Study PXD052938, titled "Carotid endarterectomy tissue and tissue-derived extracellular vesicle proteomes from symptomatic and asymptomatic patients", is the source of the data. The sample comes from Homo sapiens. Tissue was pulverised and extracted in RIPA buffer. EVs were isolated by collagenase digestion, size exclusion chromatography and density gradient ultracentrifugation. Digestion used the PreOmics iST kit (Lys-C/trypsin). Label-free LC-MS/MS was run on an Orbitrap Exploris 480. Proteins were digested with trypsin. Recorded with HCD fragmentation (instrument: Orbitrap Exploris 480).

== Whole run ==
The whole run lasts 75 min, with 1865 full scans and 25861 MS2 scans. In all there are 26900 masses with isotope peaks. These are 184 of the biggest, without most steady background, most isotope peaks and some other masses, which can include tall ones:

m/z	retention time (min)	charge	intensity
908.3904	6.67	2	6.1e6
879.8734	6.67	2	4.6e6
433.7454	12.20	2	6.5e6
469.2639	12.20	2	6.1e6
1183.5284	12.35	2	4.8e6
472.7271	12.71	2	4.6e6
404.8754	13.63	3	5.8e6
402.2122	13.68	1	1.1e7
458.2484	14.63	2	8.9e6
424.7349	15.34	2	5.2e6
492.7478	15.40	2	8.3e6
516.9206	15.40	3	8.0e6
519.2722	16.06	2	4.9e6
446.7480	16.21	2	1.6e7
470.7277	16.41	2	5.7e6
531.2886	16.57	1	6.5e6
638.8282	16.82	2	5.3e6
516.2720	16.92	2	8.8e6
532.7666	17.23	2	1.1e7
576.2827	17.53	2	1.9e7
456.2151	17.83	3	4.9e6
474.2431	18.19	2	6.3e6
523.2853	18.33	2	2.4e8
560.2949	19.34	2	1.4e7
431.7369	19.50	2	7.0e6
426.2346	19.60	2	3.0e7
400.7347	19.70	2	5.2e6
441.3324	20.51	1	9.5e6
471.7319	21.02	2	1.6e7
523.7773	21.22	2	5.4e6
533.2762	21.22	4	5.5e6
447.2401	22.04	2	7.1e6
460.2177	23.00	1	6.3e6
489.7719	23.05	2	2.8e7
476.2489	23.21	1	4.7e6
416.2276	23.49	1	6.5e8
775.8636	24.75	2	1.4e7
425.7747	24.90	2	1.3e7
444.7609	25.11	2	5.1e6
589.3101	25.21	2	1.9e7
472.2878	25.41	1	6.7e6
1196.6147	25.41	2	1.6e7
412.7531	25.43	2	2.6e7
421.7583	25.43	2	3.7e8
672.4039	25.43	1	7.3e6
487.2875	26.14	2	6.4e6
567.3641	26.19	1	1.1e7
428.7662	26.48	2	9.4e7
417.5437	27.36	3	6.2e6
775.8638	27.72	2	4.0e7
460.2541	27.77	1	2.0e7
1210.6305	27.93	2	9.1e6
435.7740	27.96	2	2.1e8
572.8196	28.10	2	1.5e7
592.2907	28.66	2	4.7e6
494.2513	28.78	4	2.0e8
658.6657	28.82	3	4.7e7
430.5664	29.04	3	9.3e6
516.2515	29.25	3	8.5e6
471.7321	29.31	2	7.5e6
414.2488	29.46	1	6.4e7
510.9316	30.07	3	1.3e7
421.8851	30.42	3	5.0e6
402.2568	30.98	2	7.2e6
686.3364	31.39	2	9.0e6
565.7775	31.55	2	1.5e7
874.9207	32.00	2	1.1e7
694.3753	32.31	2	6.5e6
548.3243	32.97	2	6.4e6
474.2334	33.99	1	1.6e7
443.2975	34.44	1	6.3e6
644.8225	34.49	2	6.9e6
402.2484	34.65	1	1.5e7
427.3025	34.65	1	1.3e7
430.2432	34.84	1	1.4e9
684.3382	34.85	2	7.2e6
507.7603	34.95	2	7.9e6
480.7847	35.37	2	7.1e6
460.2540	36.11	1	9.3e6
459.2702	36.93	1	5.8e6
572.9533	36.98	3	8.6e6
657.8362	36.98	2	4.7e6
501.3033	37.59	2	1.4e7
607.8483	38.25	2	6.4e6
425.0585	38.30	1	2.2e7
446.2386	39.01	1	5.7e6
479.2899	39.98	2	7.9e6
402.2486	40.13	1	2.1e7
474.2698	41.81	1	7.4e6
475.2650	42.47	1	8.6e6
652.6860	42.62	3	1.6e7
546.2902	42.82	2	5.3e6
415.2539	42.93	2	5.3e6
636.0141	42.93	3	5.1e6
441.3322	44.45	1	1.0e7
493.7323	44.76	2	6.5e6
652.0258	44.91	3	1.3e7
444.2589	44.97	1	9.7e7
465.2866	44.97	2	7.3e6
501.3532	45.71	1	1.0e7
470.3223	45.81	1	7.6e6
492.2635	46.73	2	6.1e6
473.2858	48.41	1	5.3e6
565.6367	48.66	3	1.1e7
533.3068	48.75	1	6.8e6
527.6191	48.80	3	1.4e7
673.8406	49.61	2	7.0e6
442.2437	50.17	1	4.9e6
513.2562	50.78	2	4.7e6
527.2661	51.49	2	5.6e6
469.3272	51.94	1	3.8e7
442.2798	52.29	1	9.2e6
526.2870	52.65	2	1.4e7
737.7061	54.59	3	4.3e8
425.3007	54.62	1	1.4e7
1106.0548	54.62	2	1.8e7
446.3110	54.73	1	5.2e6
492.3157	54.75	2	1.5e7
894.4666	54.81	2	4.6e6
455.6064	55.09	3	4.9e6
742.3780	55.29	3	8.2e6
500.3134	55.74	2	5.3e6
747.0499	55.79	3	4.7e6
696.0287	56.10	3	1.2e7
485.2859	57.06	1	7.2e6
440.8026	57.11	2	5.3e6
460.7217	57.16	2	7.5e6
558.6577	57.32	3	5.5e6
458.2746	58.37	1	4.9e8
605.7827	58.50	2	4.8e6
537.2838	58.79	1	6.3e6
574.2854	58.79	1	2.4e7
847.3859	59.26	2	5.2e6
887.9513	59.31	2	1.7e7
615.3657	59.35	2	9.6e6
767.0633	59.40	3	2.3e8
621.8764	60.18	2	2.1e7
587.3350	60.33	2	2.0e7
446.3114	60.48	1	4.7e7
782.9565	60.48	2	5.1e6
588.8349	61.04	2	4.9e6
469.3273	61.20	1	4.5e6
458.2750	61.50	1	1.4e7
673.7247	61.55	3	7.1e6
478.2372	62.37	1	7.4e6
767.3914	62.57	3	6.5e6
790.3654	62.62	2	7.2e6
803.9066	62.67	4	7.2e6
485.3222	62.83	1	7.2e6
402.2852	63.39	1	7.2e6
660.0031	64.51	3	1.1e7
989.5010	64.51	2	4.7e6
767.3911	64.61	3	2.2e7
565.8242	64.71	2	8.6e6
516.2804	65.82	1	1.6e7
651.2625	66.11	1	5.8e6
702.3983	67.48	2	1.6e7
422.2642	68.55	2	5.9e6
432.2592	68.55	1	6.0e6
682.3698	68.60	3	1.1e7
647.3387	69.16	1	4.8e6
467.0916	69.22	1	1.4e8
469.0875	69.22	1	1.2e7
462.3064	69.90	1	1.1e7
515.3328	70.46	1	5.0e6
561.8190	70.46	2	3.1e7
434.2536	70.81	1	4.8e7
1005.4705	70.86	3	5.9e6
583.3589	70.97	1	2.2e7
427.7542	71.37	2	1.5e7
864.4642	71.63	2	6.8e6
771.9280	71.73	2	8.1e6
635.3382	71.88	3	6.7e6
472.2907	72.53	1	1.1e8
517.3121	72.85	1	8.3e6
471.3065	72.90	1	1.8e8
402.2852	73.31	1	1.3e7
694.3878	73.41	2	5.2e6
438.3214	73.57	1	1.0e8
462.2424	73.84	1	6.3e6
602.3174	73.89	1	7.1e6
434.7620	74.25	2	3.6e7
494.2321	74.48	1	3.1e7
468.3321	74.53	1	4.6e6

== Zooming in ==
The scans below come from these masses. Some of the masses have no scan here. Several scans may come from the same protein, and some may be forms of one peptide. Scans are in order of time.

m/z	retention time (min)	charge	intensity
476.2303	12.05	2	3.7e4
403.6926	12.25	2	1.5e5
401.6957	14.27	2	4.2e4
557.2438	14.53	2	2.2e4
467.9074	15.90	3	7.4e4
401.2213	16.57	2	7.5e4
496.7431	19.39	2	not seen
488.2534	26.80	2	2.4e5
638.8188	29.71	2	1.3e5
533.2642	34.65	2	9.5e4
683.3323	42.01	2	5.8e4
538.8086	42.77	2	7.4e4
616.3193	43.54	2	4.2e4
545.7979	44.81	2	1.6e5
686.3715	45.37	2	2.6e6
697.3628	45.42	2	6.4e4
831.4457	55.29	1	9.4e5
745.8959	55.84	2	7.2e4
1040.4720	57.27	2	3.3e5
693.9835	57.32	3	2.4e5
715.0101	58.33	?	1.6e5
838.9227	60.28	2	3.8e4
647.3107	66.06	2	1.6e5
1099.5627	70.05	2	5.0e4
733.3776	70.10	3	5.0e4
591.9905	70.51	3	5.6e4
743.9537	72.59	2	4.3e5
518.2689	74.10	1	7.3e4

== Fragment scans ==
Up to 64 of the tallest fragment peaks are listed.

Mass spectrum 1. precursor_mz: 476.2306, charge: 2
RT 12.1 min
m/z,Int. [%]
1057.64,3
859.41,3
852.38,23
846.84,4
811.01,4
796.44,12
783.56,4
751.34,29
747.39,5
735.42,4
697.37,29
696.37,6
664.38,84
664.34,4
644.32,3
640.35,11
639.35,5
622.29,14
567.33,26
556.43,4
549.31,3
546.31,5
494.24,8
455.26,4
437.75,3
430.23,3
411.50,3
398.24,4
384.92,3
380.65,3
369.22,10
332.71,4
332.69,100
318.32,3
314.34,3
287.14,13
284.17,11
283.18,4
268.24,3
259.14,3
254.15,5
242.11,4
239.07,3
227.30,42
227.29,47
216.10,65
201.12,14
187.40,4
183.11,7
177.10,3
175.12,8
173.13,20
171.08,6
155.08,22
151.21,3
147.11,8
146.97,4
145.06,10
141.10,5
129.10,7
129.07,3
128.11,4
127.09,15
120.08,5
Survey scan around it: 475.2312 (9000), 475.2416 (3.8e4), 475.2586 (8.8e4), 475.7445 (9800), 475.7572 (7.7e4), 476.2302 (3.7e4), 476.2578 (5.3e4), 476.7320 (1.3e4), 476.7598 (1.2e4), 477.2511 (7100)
Possible identities:
* VTEQEW(kyn)R (85%)
* another sequence or form (15%)
Identified fragments: 173.13 a2; 175.12 y1; 183.11 b2-H2O; 201.12 b2; 494.24 y3; 622.29 y4; 751.34 y5; 852.38 y6

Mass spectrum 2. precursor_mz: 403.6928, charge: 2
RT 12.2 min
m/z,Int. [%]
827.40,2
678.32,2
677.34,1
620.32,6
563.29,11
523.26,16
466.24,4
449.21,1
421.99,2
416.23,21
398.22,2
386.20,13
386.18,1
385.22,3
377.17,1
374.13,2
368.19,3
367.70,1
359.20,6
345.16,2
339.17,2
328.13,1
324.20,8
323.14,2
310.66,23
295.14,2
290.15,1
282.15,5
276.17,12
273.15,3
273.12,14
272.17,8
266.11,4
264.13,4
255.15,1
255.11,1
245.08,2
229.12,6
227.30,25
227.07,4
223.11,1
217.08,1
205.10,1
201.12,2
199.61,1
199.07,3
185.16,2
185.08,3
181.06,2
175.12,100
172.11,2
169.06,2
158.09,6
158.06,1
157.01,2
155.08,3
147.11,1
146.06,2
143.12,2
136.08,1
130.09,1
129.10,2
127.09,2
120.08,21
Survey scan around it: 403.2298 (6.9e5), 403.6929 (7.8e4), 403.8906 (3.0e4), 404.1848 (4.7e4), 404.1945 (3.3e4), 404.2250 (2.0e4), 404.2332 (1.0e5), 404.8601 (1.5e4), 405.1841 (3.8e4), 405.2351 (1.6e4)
Possible identities:
* EGPGW(kyn)TR (90%)
Identified fragments: 127.09 int GP-CO; 155.08 int GP; 158.09 y1-NH3; 169.06 b2-H2O; 175.12 y1; 266.11 b3-H2O; 276.17 y2; 310.66 y5++; 323.14 b4-H2O; 339.17 y6++; 345.16 int PGW(kyn); 449.21 y3-NH3; 466.24 y3; 523.26 y4; 620.32 y5; 677.34 y6

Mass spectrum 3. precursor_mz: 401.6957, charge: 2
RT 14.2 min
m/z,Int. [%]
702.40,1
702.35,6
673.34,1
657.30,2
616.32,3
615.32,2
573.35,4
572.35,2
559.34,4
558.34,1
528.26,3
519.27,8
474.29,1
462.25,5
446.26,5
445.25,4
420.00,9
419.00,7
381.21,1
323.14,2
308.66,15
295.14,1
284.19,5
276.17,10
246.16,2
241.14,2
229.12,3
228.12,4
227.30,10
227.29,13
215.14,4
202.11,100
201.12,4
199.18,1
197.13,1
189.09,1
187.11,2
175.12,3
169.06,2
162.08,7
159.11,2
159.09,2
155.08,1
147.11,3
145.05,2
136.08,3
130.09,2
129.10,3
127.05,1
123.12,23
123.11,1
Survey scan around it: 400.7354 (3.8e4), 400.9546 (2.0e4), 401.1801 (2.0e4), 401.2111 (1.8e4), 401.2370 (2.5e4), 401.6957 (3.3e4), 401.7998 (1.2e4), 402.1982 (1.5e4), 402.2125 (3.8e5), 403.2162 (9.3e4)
Relative to scan 2, the neutral mass is about 3.99 Da lighter. The peaks in common include that scan's y1 and y2. Shifted by that mass, divided by the ion's charge: that scan's y3 to 462.25, y4 to 519.27, y5 to 616.32, y5++ to 308.66, y6 to 673.34.
Possible identities:
* EGPGWTR (99%)
Identified fragments: 159.09 W immonium; 169.06 b2-H2O; 175.12 y1; 276.17 y2; 308.66 y5++; 323.14 b4-H2O; 462.25 y3; 519.27 y4; 616.32 y5; 673.34 y6

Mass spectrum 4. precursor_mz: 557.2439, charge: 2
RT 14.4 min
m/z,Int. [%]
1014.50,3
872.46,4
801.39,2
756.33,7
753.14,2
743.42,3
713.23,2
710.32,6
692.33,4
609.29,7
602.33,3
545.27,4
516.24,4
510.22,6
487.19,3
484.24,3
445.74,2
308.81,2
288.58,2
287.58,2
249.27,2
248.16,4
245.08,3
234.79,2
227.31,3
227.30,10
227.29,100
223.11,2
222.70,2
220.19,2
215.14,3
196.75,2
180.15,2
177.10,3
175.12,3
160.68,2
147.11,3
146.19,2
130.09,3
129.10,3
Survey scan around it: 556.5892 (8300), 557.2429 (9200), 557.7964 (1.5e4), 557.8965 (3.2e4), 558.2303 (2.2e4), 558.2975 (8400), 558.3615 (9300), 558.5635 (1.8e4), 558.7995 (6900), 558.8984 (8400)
Possible identities:
* EDIM(ox)VM(ox)DTK (99%)
Identified fragments: 129.10 y1-H2O; 130.09 y1-NH3; 147.11 y1; 245.08 b2; 248.16 y2; 487.19 b4-H2O; 510.22 y4; 609.29 y5; 692.33 y6-CH4SO; 756.33 y6

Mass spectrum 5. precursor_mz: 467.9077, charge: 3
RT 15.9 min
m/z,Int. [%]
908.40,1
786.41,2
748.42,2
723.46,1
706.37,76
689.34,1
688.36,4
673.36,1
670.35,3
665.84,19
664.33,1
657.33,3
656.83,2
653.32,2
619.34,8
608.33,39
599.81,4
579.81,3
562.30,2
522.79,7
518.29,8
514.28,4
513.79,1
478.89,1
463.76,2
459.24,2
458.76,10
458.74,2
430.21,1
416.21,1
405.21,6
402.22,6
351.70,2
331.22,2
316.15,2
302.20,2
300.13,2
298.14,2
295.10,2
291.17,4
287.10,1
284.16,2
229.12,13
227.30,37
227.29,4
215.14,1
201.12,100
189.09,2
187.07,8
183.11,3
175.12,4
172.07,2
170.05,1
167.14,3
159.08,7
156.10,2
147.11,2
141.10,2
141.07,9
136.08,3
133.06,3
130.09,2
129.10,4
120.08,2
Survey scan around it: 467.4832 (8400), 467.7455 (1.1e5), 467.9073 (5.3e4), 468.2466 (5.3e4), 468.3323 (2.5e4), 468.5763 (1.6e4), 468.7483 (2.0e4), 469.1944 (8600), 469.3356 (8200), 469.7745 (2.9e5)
Possible identities:
* ADGNQLTLEERR (99%)
Identified fragments: 159.08 a2; 175.12 y1; 187.07 b2; 287.10 int DGN; 300.13 int GNQ; 331.22 y2; 351.70 y5++; 402.22 y6++; 458.76 y7++; 513.79 y8-H2O++; 514.28 y8-NH3++; 522.79 y8++; 579.81 y9++; 599.81 y10-NH3++; 608.33 y10++; 656.83 y11-H2O++; 657.33 y11-NH3++; 665.84 y11++; 786.41 y6-NH3
Another precursor seems to contribute: DISTLNSGK (2+, m/z 467.75): 147.11 y1; 229.12 b2; 291.17 y3; 316.15 b3; 405.21 y4; 518.29 y5; 619.34 y6; 706.37 y7

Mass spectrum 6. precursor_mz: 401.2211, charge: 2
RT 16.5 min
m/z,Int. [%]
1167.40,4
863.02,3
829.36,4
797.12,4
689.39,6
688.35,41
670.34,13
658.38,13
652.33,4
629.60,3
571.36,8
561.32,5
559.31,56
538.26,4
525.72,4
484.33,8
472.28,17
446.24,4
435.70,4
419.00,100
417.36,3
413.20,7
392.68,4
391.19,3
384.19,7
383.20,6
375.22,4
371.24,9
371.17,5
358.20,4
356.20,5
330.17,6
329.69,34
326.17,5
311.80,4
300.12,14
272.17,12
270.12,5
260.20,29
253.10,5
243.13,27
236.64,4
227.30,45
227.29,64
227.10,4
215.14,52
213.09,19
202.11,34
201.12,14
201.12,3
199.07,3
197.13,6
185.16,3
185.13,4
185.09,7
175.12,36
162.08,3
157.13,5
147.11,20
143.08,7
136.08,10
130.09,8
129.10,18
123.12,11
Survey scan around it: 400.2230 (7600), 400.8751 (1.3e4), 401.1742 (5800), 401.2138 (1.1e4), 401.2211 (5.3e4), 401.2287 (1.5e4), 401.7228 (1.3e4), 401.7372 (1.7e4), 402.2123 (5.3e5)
Possible identities:
* LESPDIK (99%)
Identified fragments: 129.10 y1-H2O; 130.09 y1-NH3; 147.11 y1; 215.14 a2; 236.64 y4++; 243.13 b2; 260.20 y2; 300.12 int SPD; 326.17 int PDI; 330.17 b3; 358.20 y3-NH3; 375.22 y3; 413.20 int SPDI; 472.28 y4; 559.31 y5; 670.34 y6-H2O; 688.35 y6

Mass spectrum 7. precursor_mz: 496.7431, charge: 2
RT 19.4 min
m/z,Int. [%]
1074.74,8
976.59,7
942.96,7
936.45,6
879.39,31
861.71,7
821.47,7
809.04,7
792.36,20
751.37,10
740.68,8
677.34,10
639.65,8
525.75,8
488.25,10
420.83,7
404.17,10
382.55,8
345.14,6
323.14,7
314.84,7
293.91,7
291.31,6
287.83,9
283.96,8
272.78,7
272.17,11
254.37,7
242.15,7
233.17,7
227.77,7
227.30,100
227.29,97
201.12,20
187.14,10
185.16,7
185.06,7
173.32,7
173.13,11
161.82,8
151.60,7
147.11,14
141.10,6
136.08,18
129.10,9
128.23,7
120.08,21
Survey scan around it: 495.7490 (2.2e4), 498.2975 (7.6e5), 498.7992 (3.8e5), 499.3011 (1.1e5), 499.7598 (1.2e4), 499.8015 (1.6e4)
Possible identities:
* LSDSW(kyn)QPR (85%)
* another sequence or form (15%)
Identified fragments: 173.13 a2; 201.12 b2; 272.17 y2; 677.34 y5; 792.36 y6; 879.39 y7

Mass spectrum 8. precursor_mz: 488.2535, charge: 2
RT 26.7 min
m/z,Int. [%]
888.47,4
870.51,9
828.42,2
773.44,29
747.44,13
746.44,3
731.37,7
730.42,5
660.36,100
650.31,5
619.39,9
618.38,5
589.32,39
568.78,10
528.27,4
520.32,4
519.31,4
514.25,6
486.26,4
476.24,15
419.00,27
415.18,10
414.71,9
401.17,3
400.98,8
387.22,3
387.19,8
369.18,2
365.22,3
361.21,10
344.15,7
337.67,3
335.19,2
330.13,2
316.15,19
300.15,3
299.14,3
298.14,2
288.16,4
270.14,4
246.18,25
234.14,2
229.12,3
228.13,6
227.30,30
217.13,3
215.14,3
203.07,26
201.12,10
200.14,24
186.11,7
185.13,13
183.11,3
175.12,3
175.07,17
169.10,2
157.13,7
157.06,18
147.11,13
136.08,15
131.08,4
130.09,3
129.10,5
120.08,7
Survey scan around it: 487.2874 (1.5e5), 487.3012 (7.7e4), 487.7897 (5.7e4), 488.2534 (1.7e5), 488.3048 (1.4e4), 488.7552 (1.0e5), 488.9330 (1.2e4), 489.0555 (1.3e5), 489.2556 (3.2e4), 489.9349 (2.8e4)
Possible identities:
* SDIAIDDVK (99%)
Identified fragments: 129.10 y1-H2O; 130.09 y1-NH3; 147.11 y1; 157.13 int IA-CO; 175.07 a2; 185.13 int IA; 201.12 int DI-CO; 203.07 b2; 229.12 int DI; 246.18 y2; 288.16 a3; 298.14 b3-H2O; 300.15 int DIA; 316.15 b3; 330.13 int DDV; 344.15 int IDD; 361.21 y3; 369.18 b4-H2O; 387.19 b4; 387.22 y7++; 415.18 int AIDD; 476.24 y4; 589.32 y5; 660.36 y6; 773.44 y7; 888.47 y8
Another precursor seems to contribute: NLQVALTSK (2+, m/z 487.29): 228.13 b2; 234.14 y2; 335.19 y3; 519.31 y5; 618.38 y6; 746.44 y7

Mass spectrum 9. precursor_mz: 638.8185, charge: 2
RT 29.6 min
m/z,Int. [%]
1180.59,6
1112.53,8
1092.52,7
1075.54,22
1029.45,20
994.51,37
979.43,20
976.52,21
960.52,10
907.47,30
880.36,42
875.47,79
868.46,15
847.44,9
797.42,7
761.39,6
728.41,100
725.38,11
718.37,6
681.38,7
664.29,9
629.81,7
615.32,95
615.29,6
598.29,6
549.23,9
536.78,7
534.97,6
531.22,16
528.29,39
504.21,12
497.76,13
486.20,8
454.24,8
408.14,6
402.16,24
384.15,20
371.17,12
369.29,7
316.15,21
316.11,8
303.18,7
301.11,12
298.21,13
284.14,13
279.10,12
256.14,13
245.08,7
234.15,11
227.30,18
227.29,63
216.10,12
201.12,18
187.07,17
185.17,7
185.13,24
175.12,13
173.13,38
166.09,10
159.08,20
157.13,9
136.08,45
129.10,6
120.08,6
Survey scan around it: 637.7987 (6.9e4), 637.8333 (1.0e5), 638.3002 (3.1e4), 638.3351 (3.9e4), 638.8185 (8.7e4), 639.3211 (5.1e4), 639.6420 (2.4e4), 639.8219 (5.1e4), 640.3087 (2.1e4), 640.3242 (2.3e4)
Possible identities:
* N(deam)ANTFISPQQR (99%)
Identified fragments: 120.08 F immonium; 159.08 a2; 173.13 int IS-CO; 175.12 y1; 187.07 b2; 201.12 int IS; 216.10 int NT; 301.11 b3; 303.18 y2; 384.15 b4-H2O; 402.16 b4; 528.29 y4; 531.22 b5-H2O; 536.78 y9-H2O++; 549.23 b5; 598.29 y5-NH3; 615.32 y5; 629.81 precursor-H2O++; 728.41 y6; 875.47 y7; 976.52 y8

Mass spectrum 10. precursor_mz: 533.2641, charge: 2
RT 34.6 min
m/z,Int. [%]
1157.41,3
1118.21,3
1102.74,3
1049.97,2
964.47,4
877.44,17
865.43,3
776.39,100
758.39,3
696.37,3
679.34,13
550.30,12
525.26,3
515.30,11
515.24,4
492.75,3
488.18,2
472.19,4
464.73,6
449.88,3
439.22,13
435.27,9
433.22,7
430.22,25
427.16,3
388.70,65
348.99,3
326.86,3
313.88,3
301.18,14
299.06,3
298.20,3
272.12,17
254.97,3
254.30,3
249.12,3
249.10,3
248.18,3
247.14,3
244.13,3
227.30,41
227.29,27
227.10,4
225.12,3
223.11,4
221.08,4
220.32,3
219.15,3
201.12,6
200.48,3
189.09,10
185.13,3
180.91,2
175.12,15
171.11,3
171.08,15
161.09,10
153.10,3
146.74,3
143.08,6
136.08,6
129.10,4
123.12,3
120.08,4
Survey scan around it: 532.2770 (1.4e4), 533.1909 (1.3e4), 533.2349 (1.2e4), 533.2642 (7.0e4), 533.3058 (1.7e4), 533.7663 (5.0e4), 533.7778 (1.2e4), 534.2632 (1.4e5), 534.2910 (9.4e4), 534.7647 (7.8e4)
Possible identities:
* TSTPEDFIR (99%)
Identified fragments: 120.08 F immonium; 161.09 a2; 171.08 b2-H2O; 175.12 y1; 189.09 b2; 227.10 int PE; 272.12 b3-H2O; 388.70 y6++; 430.22 y7-H2O++; 435.27 y3; 439.22 y7++; 550.30 y4; 679.34 y5; 758.39 y6-H2O; 776.39 y6; 877.44 y7; 964.47 y8

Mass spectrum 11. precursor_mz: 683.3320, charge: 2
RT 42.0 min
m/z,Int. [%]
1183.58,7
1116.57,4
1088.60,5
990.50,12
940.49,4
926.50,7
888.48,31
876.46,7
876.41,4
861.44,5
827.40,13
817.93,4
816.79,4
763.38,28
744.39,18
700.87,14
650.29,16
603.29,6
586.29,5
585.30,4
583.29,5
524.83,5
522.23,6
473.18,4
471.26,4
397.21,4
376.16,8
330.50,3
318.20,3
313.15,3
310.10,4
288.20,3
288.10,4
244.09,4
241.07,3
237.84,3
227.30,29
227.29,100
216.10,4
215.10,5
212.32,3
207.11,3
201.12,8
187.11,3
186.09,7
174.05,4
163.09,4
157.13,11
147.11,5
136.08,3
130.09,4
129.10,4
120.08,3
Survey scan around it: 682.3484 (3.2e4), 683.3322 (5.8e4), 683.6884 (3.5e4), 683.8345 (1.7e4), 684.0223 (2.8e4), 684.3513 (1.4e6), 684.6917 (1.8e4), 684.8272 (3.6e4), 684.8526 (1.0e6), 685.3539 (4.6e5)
Possible identities: no confident match

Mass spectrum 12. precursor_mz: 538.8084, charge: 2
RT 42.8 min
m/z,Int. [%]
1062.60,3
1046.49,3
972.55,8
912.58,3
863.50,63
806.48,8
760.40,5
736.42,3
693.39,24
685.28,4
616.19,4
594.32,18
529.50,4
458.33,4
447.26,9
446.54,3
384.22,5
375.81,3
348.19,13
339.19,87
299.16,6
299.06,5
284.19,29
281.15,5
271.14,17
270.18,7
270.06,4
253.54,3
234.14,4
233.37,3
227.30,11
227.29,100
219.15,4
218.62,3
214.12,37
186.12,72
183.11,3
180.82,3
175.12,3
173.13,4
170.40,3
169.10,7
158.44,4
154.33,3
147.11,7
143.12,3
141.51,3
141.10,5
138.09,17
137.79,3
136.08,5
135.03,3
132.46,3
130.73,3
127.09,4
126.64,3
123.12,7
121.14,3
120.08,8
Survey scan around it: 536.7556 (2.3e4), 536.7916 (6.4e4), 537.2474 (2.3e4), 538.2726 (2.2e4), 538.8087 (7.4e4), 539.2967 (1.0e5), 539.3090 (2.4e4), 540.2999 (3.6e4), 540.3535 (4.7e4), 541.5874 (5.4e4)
Possible identities:
* NVGLVFVNSK (99%)
Identified fragments: 120.08 F immonium; 147.11 y1; 186.12 a2; 214.12 b2; 234.14 y2; 270.18 int VGL; 271.14 b3; 348.19 y3; 384.22 b4; 447.26 y4; 594.32 y5; 693.39 y6; 806.48 y7; 863.50 y8

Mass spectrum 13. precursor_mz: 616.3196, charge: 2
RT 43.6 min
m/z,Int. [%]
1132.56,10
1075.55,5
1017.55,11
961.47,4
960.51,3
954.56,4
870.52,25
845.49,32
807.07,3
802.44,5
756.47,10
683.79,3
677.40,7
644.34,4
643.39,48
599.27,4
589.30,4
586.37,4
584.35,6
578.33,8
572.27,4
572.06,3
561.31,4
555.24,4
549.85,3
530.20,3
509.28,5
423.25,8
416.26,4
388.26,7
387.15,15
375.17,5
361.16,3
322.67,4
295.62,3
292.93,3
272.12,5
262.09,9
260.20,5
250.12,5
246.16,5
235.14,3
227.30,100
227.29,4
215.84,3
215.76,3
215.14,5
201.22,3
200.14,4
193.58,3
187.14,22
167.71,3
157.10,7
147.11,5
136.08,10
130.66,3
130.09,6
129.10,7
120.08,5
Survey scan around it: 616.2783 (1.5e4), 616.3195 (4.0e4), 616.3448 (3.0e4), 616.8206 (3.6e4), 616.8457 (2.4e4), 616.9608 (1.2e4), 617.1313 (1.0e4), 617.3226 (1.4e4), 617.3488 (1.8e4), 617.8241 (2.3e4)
Possible identities:
* VGDDPAVW(kyn)QLK (90%)
Identified fragments: 129.10 a2; 130.09 y1-NH3; 147.11 y1; 157.10 b2; 260.20 y2; 272.12 b3; 387.15 b4; 388.26 y3; 423.25 y7++; 555.24 b6; 561.31 y4-NH3; 578.33 y4; 677.40 y5; 845.49 y7; 960.51 y8; 1075.55 y9; 1132.56 y10

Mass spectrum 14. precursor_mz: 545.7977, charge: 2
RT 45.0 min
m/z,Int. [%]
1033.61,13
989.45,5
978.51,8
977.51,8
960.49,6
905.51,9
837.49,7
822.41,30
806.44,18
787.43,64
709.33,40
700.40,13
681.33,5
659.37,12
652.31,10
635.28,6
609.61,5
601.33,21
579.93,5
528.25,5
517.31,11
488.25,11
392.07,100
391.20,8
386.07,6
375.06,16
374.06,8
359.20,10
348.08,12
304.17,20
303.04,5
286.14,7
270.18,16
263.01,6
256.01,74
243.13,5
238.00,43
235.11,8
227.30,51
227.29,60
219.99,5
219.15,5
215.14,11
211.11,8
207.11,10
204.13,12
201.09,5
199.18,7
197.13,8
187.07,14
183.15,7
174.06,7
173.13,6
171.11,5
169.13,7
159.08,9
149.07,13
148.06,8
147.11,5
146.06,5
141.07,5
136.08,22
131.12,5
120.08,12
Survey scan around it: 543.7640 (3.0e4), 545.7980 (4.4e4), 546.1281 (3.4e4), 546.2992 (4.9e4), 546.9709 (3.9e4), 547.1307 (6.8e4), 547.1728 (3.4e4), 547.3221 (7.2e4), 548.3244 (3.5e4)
Possible identities:
* IW(kyn)SVLESPR (90%)
Identified fragments: 304.17 b2; 359.20 y3; 391.20 b3; 488.25 y4; 601.33 y5; 700.40 y6; 787.43 y7; 977.51 y8; 978.51 y8 13C

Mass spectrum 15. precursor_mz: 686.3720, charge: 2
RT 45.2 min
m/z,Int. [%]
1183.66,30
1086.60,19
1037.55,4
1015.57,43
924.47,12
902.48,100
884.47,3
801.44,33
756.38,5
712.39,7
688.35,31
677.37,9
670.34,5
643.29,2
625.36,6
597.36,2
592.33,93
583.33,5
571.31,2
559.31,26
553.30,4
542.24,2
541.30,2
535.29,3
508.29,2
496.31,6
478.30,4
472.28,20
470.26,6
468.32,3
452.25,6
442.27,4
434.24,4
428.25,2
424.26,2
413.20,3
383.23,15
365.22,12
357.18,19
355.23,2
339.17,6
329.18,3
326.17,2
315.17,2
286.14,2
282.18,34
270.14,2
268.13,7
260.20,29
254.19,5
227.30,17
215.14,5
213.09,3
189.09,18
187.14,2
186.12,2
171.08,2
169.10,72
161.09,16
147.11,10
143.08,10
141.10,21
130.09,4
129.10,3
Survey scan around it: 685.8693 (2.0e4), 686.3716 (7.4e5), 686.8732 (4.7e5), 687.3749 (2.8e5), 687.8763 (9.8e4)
Relative to scan 6, this peptide measures about 570.30 Da heavier. Recurring here: that scan's y1, y2, y4, y5 and y6.
Possible identities:
* STPAITLESPDIK (99%)
Identified fragments: 129.10 y1-H2O; 130.09 y1-NH3; 141.10 int PA-CO; 147.11 y1; 161.09 a2; 169.10 int PA; 171.08 b2-H2O; 187.14 int IT-CO; 189.09 b2; 213.09 int PD; 215.14 int IT; 260.20 y2; 268.13 b3-H2O; 270.14 int TPA; 282.18 int PAI; 286.14 b3; 326.17 int PDI; 329.18 a4; 339.17 b4-H2O; 357.18 b4; 383.23 int TPAI; 413.20 int SPDI; 442.27 a5; 452.25 b5-H2O; 470.26 b5; 472.28 y4; 496.31 int PAITL; 508.29 y9++; 535.29 y10-NH3++; 541.30 y5-H2O; 553.30 b6-H2O; 559.31 y5; 571.31 b6; 583.33 y11-H2O++; 592.33 y11++; 625.36 int PAITLE; 670.34 y6-H2O; 677.37 precursor-H2O++; 688.35 y6; 801.44 y7; 884.47 y8-H2O; 902.48 y8; 1015.57 y9; 1086.60 y10; 1183.66 y11

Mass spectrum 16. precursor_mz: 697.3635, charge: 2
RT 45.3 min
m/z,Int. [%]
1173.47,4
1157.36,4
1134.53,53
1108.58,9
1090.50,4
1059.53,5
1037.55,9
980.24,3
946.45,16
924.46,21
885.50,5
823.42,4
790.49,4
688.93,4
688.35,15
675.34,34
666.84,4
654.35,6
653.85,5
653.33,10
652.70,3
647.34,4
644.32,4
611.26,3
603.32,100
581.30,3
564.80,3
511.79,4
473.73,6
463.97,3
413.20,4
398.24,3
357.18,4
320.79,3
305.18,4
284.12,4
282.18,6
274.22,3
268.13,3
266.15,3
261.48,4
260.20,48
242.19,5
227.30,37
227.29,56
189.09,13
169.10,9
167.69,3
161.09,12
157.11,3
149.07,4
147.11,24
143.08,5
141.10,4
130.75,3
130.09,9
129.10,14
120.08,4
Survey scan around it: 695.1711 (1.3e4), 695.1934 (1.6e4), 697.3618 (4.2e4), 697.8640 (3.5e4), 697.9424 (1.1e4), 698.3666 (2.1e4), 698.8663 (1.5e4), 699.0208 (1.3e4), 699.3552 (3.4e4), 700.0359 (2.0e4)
Relative to scan 15, this peptide measures about 21.98 Da heavier. Recurring here: scan 15's b2, b4, y1 and y2. Moved by the same mass: scan 15's y5 to 581.30, y7 to 823.42, y8 to 924.46, y9 to 1037.55, y10 to 1108.58.
Possible identities:
* STPAITLESPDIK with a sodium ion in place of a proton (+21.982 Da); the site is not settled (90%)
Identified fragments: 129.10 y1-H2O; 130.09 y1-NH3; 141.10 int PA-CO; 147.11 y1; 161.09 a2; 169.10 int PA; 189.09 b2; 242.19 y2-H2O; 260.20 y2; 268.13 b3-H2O; 282.18 int PAI; 357.18 b4; 581.30 y5; 603.32 y11++; 653.85 y12++; 654.35 y12++ 13C; 688.35 precursor-H2O++; 823.42 y7; 924.46 y8; 1037.55 y9; 1108.58 y10; 1134.53 b11

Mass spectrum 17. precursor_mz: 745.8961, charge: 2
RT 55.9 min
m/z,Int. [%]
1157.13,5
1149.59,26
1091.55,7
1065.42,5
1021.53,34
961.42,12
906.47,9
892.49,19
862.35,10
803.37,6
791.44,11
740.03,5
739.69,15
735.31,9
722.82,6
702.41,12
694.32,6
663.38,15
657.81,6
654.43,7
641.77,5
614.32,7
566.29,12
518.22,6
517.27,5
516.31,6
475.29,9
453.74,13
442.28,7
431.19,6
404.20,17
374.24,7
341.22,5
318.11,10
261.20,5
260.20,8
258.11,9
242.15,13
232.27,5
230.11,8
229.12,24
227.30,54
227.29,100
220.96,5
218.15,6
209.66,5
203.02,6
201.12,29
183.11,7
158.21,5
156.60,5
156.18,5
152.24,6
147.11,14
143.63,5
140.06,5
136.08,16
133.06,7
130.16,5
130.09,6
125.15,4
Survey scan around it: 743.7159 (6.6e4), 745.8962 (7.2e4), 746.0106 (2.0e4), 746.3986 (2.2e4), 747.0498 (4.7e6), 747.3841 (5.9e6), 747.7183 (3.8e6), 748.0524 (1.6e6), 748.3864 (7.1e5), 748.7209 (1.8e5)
Possible identities:
* EVIQEW(kyn)NLTNIK (90%)
Identified fragments: 130.09 y1-NH3; 147.11 y1; 201.12 a2; 229.12 b2; 260.20 y2; 341.22 int VIQ; 374.24 y3; 475.29 y4; 566.29 y9-H2O++; 702.41 y6; 892.49 y7; 1021.53 y8; 1149.59 y9

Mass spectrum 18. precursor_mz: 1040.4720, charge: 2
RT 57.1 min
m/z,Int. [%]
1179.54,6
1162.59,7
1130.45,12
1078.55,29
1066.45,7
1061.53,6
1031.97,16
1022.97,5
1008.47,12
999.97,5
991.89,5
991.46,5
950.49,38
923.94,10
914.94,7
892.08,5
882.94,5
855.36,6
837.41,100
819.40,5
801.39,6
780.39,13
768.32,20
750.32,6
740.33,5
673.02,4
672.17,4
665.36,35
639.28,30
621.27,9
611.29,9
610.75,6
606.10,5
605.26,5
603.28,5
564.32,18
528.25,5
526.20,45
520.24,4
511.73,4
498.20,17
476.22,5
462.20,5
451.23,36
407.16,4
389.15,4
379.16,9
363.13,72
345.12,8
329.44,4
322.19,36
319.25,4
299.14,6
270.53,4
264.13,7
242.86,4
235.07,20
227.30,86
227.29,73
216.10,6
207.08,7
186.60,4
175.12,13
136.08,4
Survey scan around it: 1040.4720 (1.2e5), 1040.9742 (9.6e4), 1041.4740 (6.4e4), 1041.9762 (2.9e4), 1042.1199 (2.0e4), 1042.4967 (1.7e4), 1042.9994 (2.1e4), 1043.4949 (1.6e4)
Possible identities:
* M(ox)SQYLESM(ox)QIGDTIEFR (99%)
Identified fragments: 136.08 Y immonium; 175.12 y1; 207.08 a2; 216.10 int SQ; 235.07 b2; 299.14 b3-CH4SO; 322.19 y2; 345.12 b3-H2O; 363.13 b3; 379.16 int SQY; 451.23 y3; 462.20 b4-CH4SO; 476.22 int SM(ox)QI; 498.20 a4; 526.20 b4; 564.32 y4; 611.29 a5; 621.27 b5-H2O; 639.28 b5; 665.36 y5; 740.33 a6; 750.32 b6-H2O; 768.32 b6; 780.39 y6; 819.40 y7-H2O; 837.41 y7; 855.36 b7; 950.49 y8; 1008.47 precursor-CH4SO++; 1031.97 precursor-NH3++; 1061.53 y9-NH3; 1066.45 b9-CH4SO; 1078.55 y9; 1130.45 b9; 1179.54 b10-CH4SO

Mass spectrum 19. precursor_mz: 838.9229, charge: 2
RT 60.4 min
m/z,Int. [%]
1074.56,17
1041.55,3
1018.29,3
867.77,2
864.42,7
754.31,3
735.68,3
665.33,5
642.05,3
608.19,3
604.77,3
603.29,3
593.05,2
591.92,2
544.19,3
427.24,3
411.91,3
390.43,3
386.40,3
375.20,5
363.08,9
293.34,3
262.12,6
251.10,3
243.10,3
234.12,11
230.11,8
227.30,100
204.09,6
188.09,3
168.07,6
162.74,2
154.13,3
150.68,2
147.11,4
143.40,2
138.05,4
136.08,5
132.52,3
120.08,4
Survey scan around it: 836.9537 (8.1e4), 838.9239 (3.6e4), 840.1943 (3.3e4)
Possible identities:
* NFINNPLAQADW(kyn)AAK (35%)
* another sequence or form (65%)
Identified fragments: 120.08 F immonium; 147.11 y1; 234.12 a2; 262.12 b2; 375.20 b3; 603.29 b5; 665.33 y6; 864.42 y8; 1074.56 y10

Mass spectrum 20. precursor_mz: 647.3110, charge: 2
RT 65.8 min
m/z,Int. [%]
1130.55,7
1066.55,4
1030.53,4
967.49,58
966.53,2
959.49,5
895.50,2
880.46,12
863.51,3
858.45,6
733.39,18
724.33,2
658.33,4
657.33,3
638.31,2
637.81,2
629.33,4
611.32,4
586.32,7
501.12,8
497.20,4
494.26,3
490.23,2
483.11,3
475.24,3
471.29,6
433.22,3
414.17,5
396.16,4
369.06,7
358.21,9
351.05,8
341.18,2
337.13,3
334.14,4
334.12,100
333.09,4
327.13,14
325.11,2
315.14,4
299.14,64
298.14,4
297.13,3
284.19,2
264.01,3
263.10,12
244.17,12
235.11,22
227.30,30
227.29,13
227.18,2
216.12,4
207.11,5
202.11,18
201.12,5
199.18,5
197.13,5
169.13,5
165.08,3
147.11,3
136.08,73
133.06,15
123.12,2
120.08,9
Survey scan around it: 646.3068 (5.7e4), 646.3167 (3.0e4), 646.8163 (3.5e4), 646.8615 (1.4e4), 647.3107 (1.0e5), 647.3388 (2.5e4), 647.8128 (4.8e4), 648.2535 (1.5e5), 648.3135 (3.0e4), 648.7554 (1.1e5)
Possible identities:
* YYSFFDLNPK (99%)
Identified fragments: 120.08 F immonium; 136.08 Y immonium; 147.11 y1; 207.11 int SF-CO; 235.11 int SF; 244.17 y2; 263.10 int FD; 299.14 a2; 327.13 b2; 341.18 y3-NH3; 358.21 y3; 396.16 b3-H2O; 414.17 b3; 471.29 y4; 475.24 y8-H2O++; 490.23 int FDLN; 497.20 int SFFD; 586.32 y5; 638.31 precursor-H2O++; 733.39 y6; 880.46 y7; 967.49 y8; 1130.55 y9

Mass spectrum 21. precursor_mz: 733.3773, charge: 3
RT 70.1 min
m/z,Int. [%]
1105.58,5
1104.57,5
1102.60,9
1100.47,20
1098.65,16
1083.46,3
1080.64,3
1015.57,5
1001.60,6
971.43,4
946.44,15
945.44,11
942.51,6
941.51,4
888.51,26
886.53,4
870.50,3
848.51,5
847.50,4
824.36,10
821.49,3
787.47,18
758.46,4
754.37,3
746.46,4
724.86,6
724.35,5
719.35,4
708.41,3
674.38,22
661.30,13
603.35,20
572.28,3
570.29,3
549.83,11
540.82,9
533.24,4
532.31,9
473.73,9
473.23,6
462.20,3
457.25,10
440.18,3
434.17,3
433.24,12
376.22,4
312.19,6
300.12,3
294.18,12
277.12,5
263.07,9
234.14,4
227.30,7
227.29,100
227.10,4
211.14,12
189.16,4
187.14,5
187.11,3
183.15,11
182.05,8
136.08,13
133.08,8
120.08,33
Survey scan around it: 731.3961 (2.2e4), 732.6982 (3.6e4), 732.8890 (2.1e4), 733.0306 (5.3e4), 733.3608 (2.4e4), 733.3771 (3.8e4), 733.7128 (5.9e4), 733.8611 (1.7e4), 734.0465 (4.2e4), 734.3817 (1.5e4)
Possible identities:
* VSQM(ox)AQYFEPLTLAAVGAASK (99%)
Identified fragments: 120.08 F immonium; 136.08 Y immonium; 183.15 int PL-CO; 187.11 b2; 211.14 int PL; 227.10 int EP; 234.14 y2; 277.12 int FE; 294.18 int PLT-H2O; 312.19 int PLT; 376.22 y4; 433.24 y5; 434.17 int SQM(ox)A; 440.18 int YFE; 462.20 b4; 532.31 y6; 533.24 b5; 540.82 y12-H2O++; 549.83 y12++; 603.35 y7; 661.30 b6; 674.38 y8; 787.47 y9; 824.36 b7; 870.50 y10-H2O; 888.51 y10; 971.43 b8; 1001.60 y11; 1080.64 y12-H2O; 1098.65 y12; 1100.47 b9
Another precursor seems to contribute: ILYSHLVDYFPEFDGPQR (3+, m/z 732.70): 457.25 y4; 572.28 y5; 719.35 y6; 941.51 b8; 945.44 y8; 1104.57 b9

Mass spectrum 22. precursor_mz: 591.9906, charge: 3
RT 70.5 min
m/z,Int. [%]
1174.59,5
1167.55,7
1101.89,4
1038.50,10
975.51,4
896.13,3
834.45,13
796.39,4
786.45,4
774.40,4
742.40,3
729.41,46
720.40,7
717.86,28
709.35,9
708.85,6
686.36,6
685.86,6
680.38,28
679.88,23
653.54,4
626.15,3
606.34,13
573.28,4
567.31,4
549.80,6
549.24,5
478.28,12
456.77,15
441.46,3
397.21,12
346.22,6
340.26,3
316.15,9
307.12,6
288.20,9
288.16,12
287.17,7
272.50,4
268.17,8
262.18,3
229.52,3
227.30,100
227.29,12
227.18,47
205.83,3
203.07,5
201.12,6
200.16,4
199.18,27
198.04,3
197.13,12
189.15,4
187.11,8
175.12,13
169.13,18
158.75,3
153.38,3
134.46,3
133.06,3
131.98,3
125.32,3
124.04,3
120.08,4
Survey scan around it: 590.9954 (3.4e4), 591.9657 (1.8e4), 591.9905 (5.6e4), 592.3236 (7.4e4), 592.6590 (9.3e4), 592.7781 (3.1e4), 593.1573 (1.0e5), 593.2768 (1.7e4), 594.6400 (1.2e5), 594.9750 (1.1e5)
Possible identities:
* LLIPVAEGM(ox)NEIW(kyn)LR (90%)
Identified fragments: 175.12 y1; 199.18 a2; 227.18 b2; 268.17 int PVA; 288.20 y2; 340.26 b3; 397.21 int PVAE; 478.28 y3; 685.86 y12-CH4SO++; 686.36 y12-CH4SO++ 13C; 708.85 y12-H2O++; 709.35 y12-NH3++; 717.86 y12++; 720.40 y5; 742.40 y13-CH4SO++; 774.40 y13++; 834.45 y6; 1038.50 y8; 1167.55 y9; 1174.59 y10-CH4SO

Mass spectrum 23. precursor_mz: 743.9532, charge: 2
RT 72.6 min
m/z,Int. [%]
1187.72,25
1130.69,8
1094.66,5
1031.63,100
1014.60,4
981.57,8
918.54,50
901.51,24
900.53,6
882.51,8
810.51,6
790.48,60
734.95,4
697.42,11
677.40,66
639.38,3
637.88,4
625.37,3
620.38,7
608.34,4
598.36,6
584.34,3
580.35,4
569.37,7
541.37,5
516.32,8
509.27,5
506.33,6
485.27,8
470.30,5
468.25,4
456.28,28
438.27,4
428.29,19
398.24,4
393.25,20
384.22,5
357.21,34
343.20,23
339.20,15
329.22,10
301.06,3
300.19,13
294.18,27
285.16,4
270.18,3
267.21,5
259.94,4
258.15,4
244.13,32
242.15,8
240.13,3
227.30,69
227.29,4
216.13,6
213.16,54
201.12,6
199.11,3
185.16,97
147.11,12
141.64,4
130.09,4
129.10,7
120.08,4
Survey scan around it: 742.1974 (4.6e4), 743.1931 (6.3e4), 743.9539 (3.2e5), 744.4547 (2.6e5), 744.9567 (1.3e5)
Possible identities:
* VISGVLQLGNIVFK (99%)
Identified fragments: 120.08 F immonium; 129.10 y1-H2O; 130.09 y1-NH3; 147.11 y1; 185.16 a2; 201.12 int IS; 213.16 b2; 240.13 int ISG-H2O; 242.15 int LQ; 244.13 int SGV; 258.15 int ISG; 270.18 int GVL; 285.16 int LGN; 294.18 y2; 300.19 b3; 329.22 a4; 339.20 b4-H2O; 357.21 b4; 384.22 int GNIV; 393.25 y3; 398.24 int GVLQ; 428.29 a5; 438.27 b5-H2O; 456.28 b5; 506.33 y4; 516.32 y9++; 541.37 a6; 569.37 b6; 620.38 y5; 637.88 y12++; 677.40 y6; 697.42 b7; 734.95 precursor-H2O++; 790.48 y7; 810.51 b8; 901.51 y8-NH3; 918.54 y8; 981.57 b10; 1014.60 y9-NH3; 1031.63 y9; 1094.66 b11; 1130.69 y10; 1187.72 y11

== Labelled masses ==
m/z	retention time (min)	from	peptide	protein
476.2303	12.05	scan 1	VTEQEW(kyn)R	CLTB
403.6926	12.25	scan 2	EGPGW(kyn)TR	MAMDC2
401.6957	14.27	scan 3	EGPGWTR	MAMDC2
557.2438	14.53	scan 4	EDIM(ox)VM(ox)DTK	ITPR1
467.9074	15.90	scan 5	ADGNQLTLEERR	CD109
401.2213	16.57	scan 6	LESPDIK	CYB5R3
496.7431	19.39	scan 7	LSDSW(kyn)QPR	CD109
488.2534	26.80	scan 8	SDIAIDDVK	MAMDC2
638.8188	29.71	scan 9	N(deam)ANTFISPQQR	MGP
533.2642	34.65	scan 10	TSTPEDFIR	TLN1
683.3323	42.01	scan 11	unknown	-
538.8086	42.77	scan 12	NVGLVFVNSK	ANKH
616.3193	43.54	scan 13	VGDDPAVW(kyn)QLK	TLN1
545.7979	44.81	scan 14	IW(kyn)SVLESPR	MAMDC2
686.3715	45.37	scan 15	STPAITLESPDIK	CYB5R3
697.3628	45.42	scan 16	STPAITLESPDIK, carrying a sodium ion in place of a proton (+21.982 Da) at an undetermined site	CYB5R3
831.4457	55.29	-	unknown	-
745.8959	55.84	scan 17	EVIQEW(kyn)NLTNIK	TLN1
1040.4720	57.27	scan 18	M(ox)SQYLESM(ox)QIGDTIEFR	CYB5R3
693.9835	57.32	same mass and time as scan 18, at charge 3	M(ox)SQYLESM(ox)QIGDTIEFR	CYB5R3
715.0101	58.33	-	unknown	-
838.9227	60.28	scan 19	NFINNPLAQADW(kyn)AAK (only a guess)	MYH9, if the peptide is right
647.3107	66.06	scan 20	YYSFFDLNPK	FERMT2 (or a close relative)
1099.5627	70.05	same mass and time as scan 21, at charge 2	VSQM(ox)AQYFEPLTLAAVGAASK	TLN1
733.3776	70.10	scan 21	VSQM(ox)AQYFEPLTLAAVGAASK	TLN1
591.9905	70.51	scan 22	LLIPVAEGM(ox)NEIW(kyn)LR	FERMT2
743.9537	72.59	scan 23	VISGVLQLGNIVFK	MYH9
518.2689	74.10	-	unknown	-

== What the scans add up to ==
- Scans 2, 3, 8 and 14: 3 peptides of MAM domain-containing protein 2 (MAMDC2, Q7Z304). These scans cover residues 356-362, 443-451 and 650-658 of its 686 residues.
- Scans 5 and 7: 2 peptides of CD109 antigen (CD109, Q6YHK3). These scans cover residues 375-386 and 1131-1138 of its 1445 residues.
- Scans 6, 15, 16 and 18: 3 peptides of NADH-cytochrome b5 reductase 3 (CYB5R3, P00387). These scans cover residues 30-42 and 127-143 of its 301 residues.
- Scans 10, 13, 17 and 21: 4 peptides of Talin-1 (TLN1, Q9Y490). These scans cover residues 346-357, 1731-1751, 2105-2115 and 2169-2177 of its 2541 residues.
- Scans 20 and 22: 2 peptides of Fermitin family homolog 2 (FERMT2, Q96AC1). These scans cover residues 276-285 and 443-457 of its 680 residues. 1 of the peptides could also come from a close relative.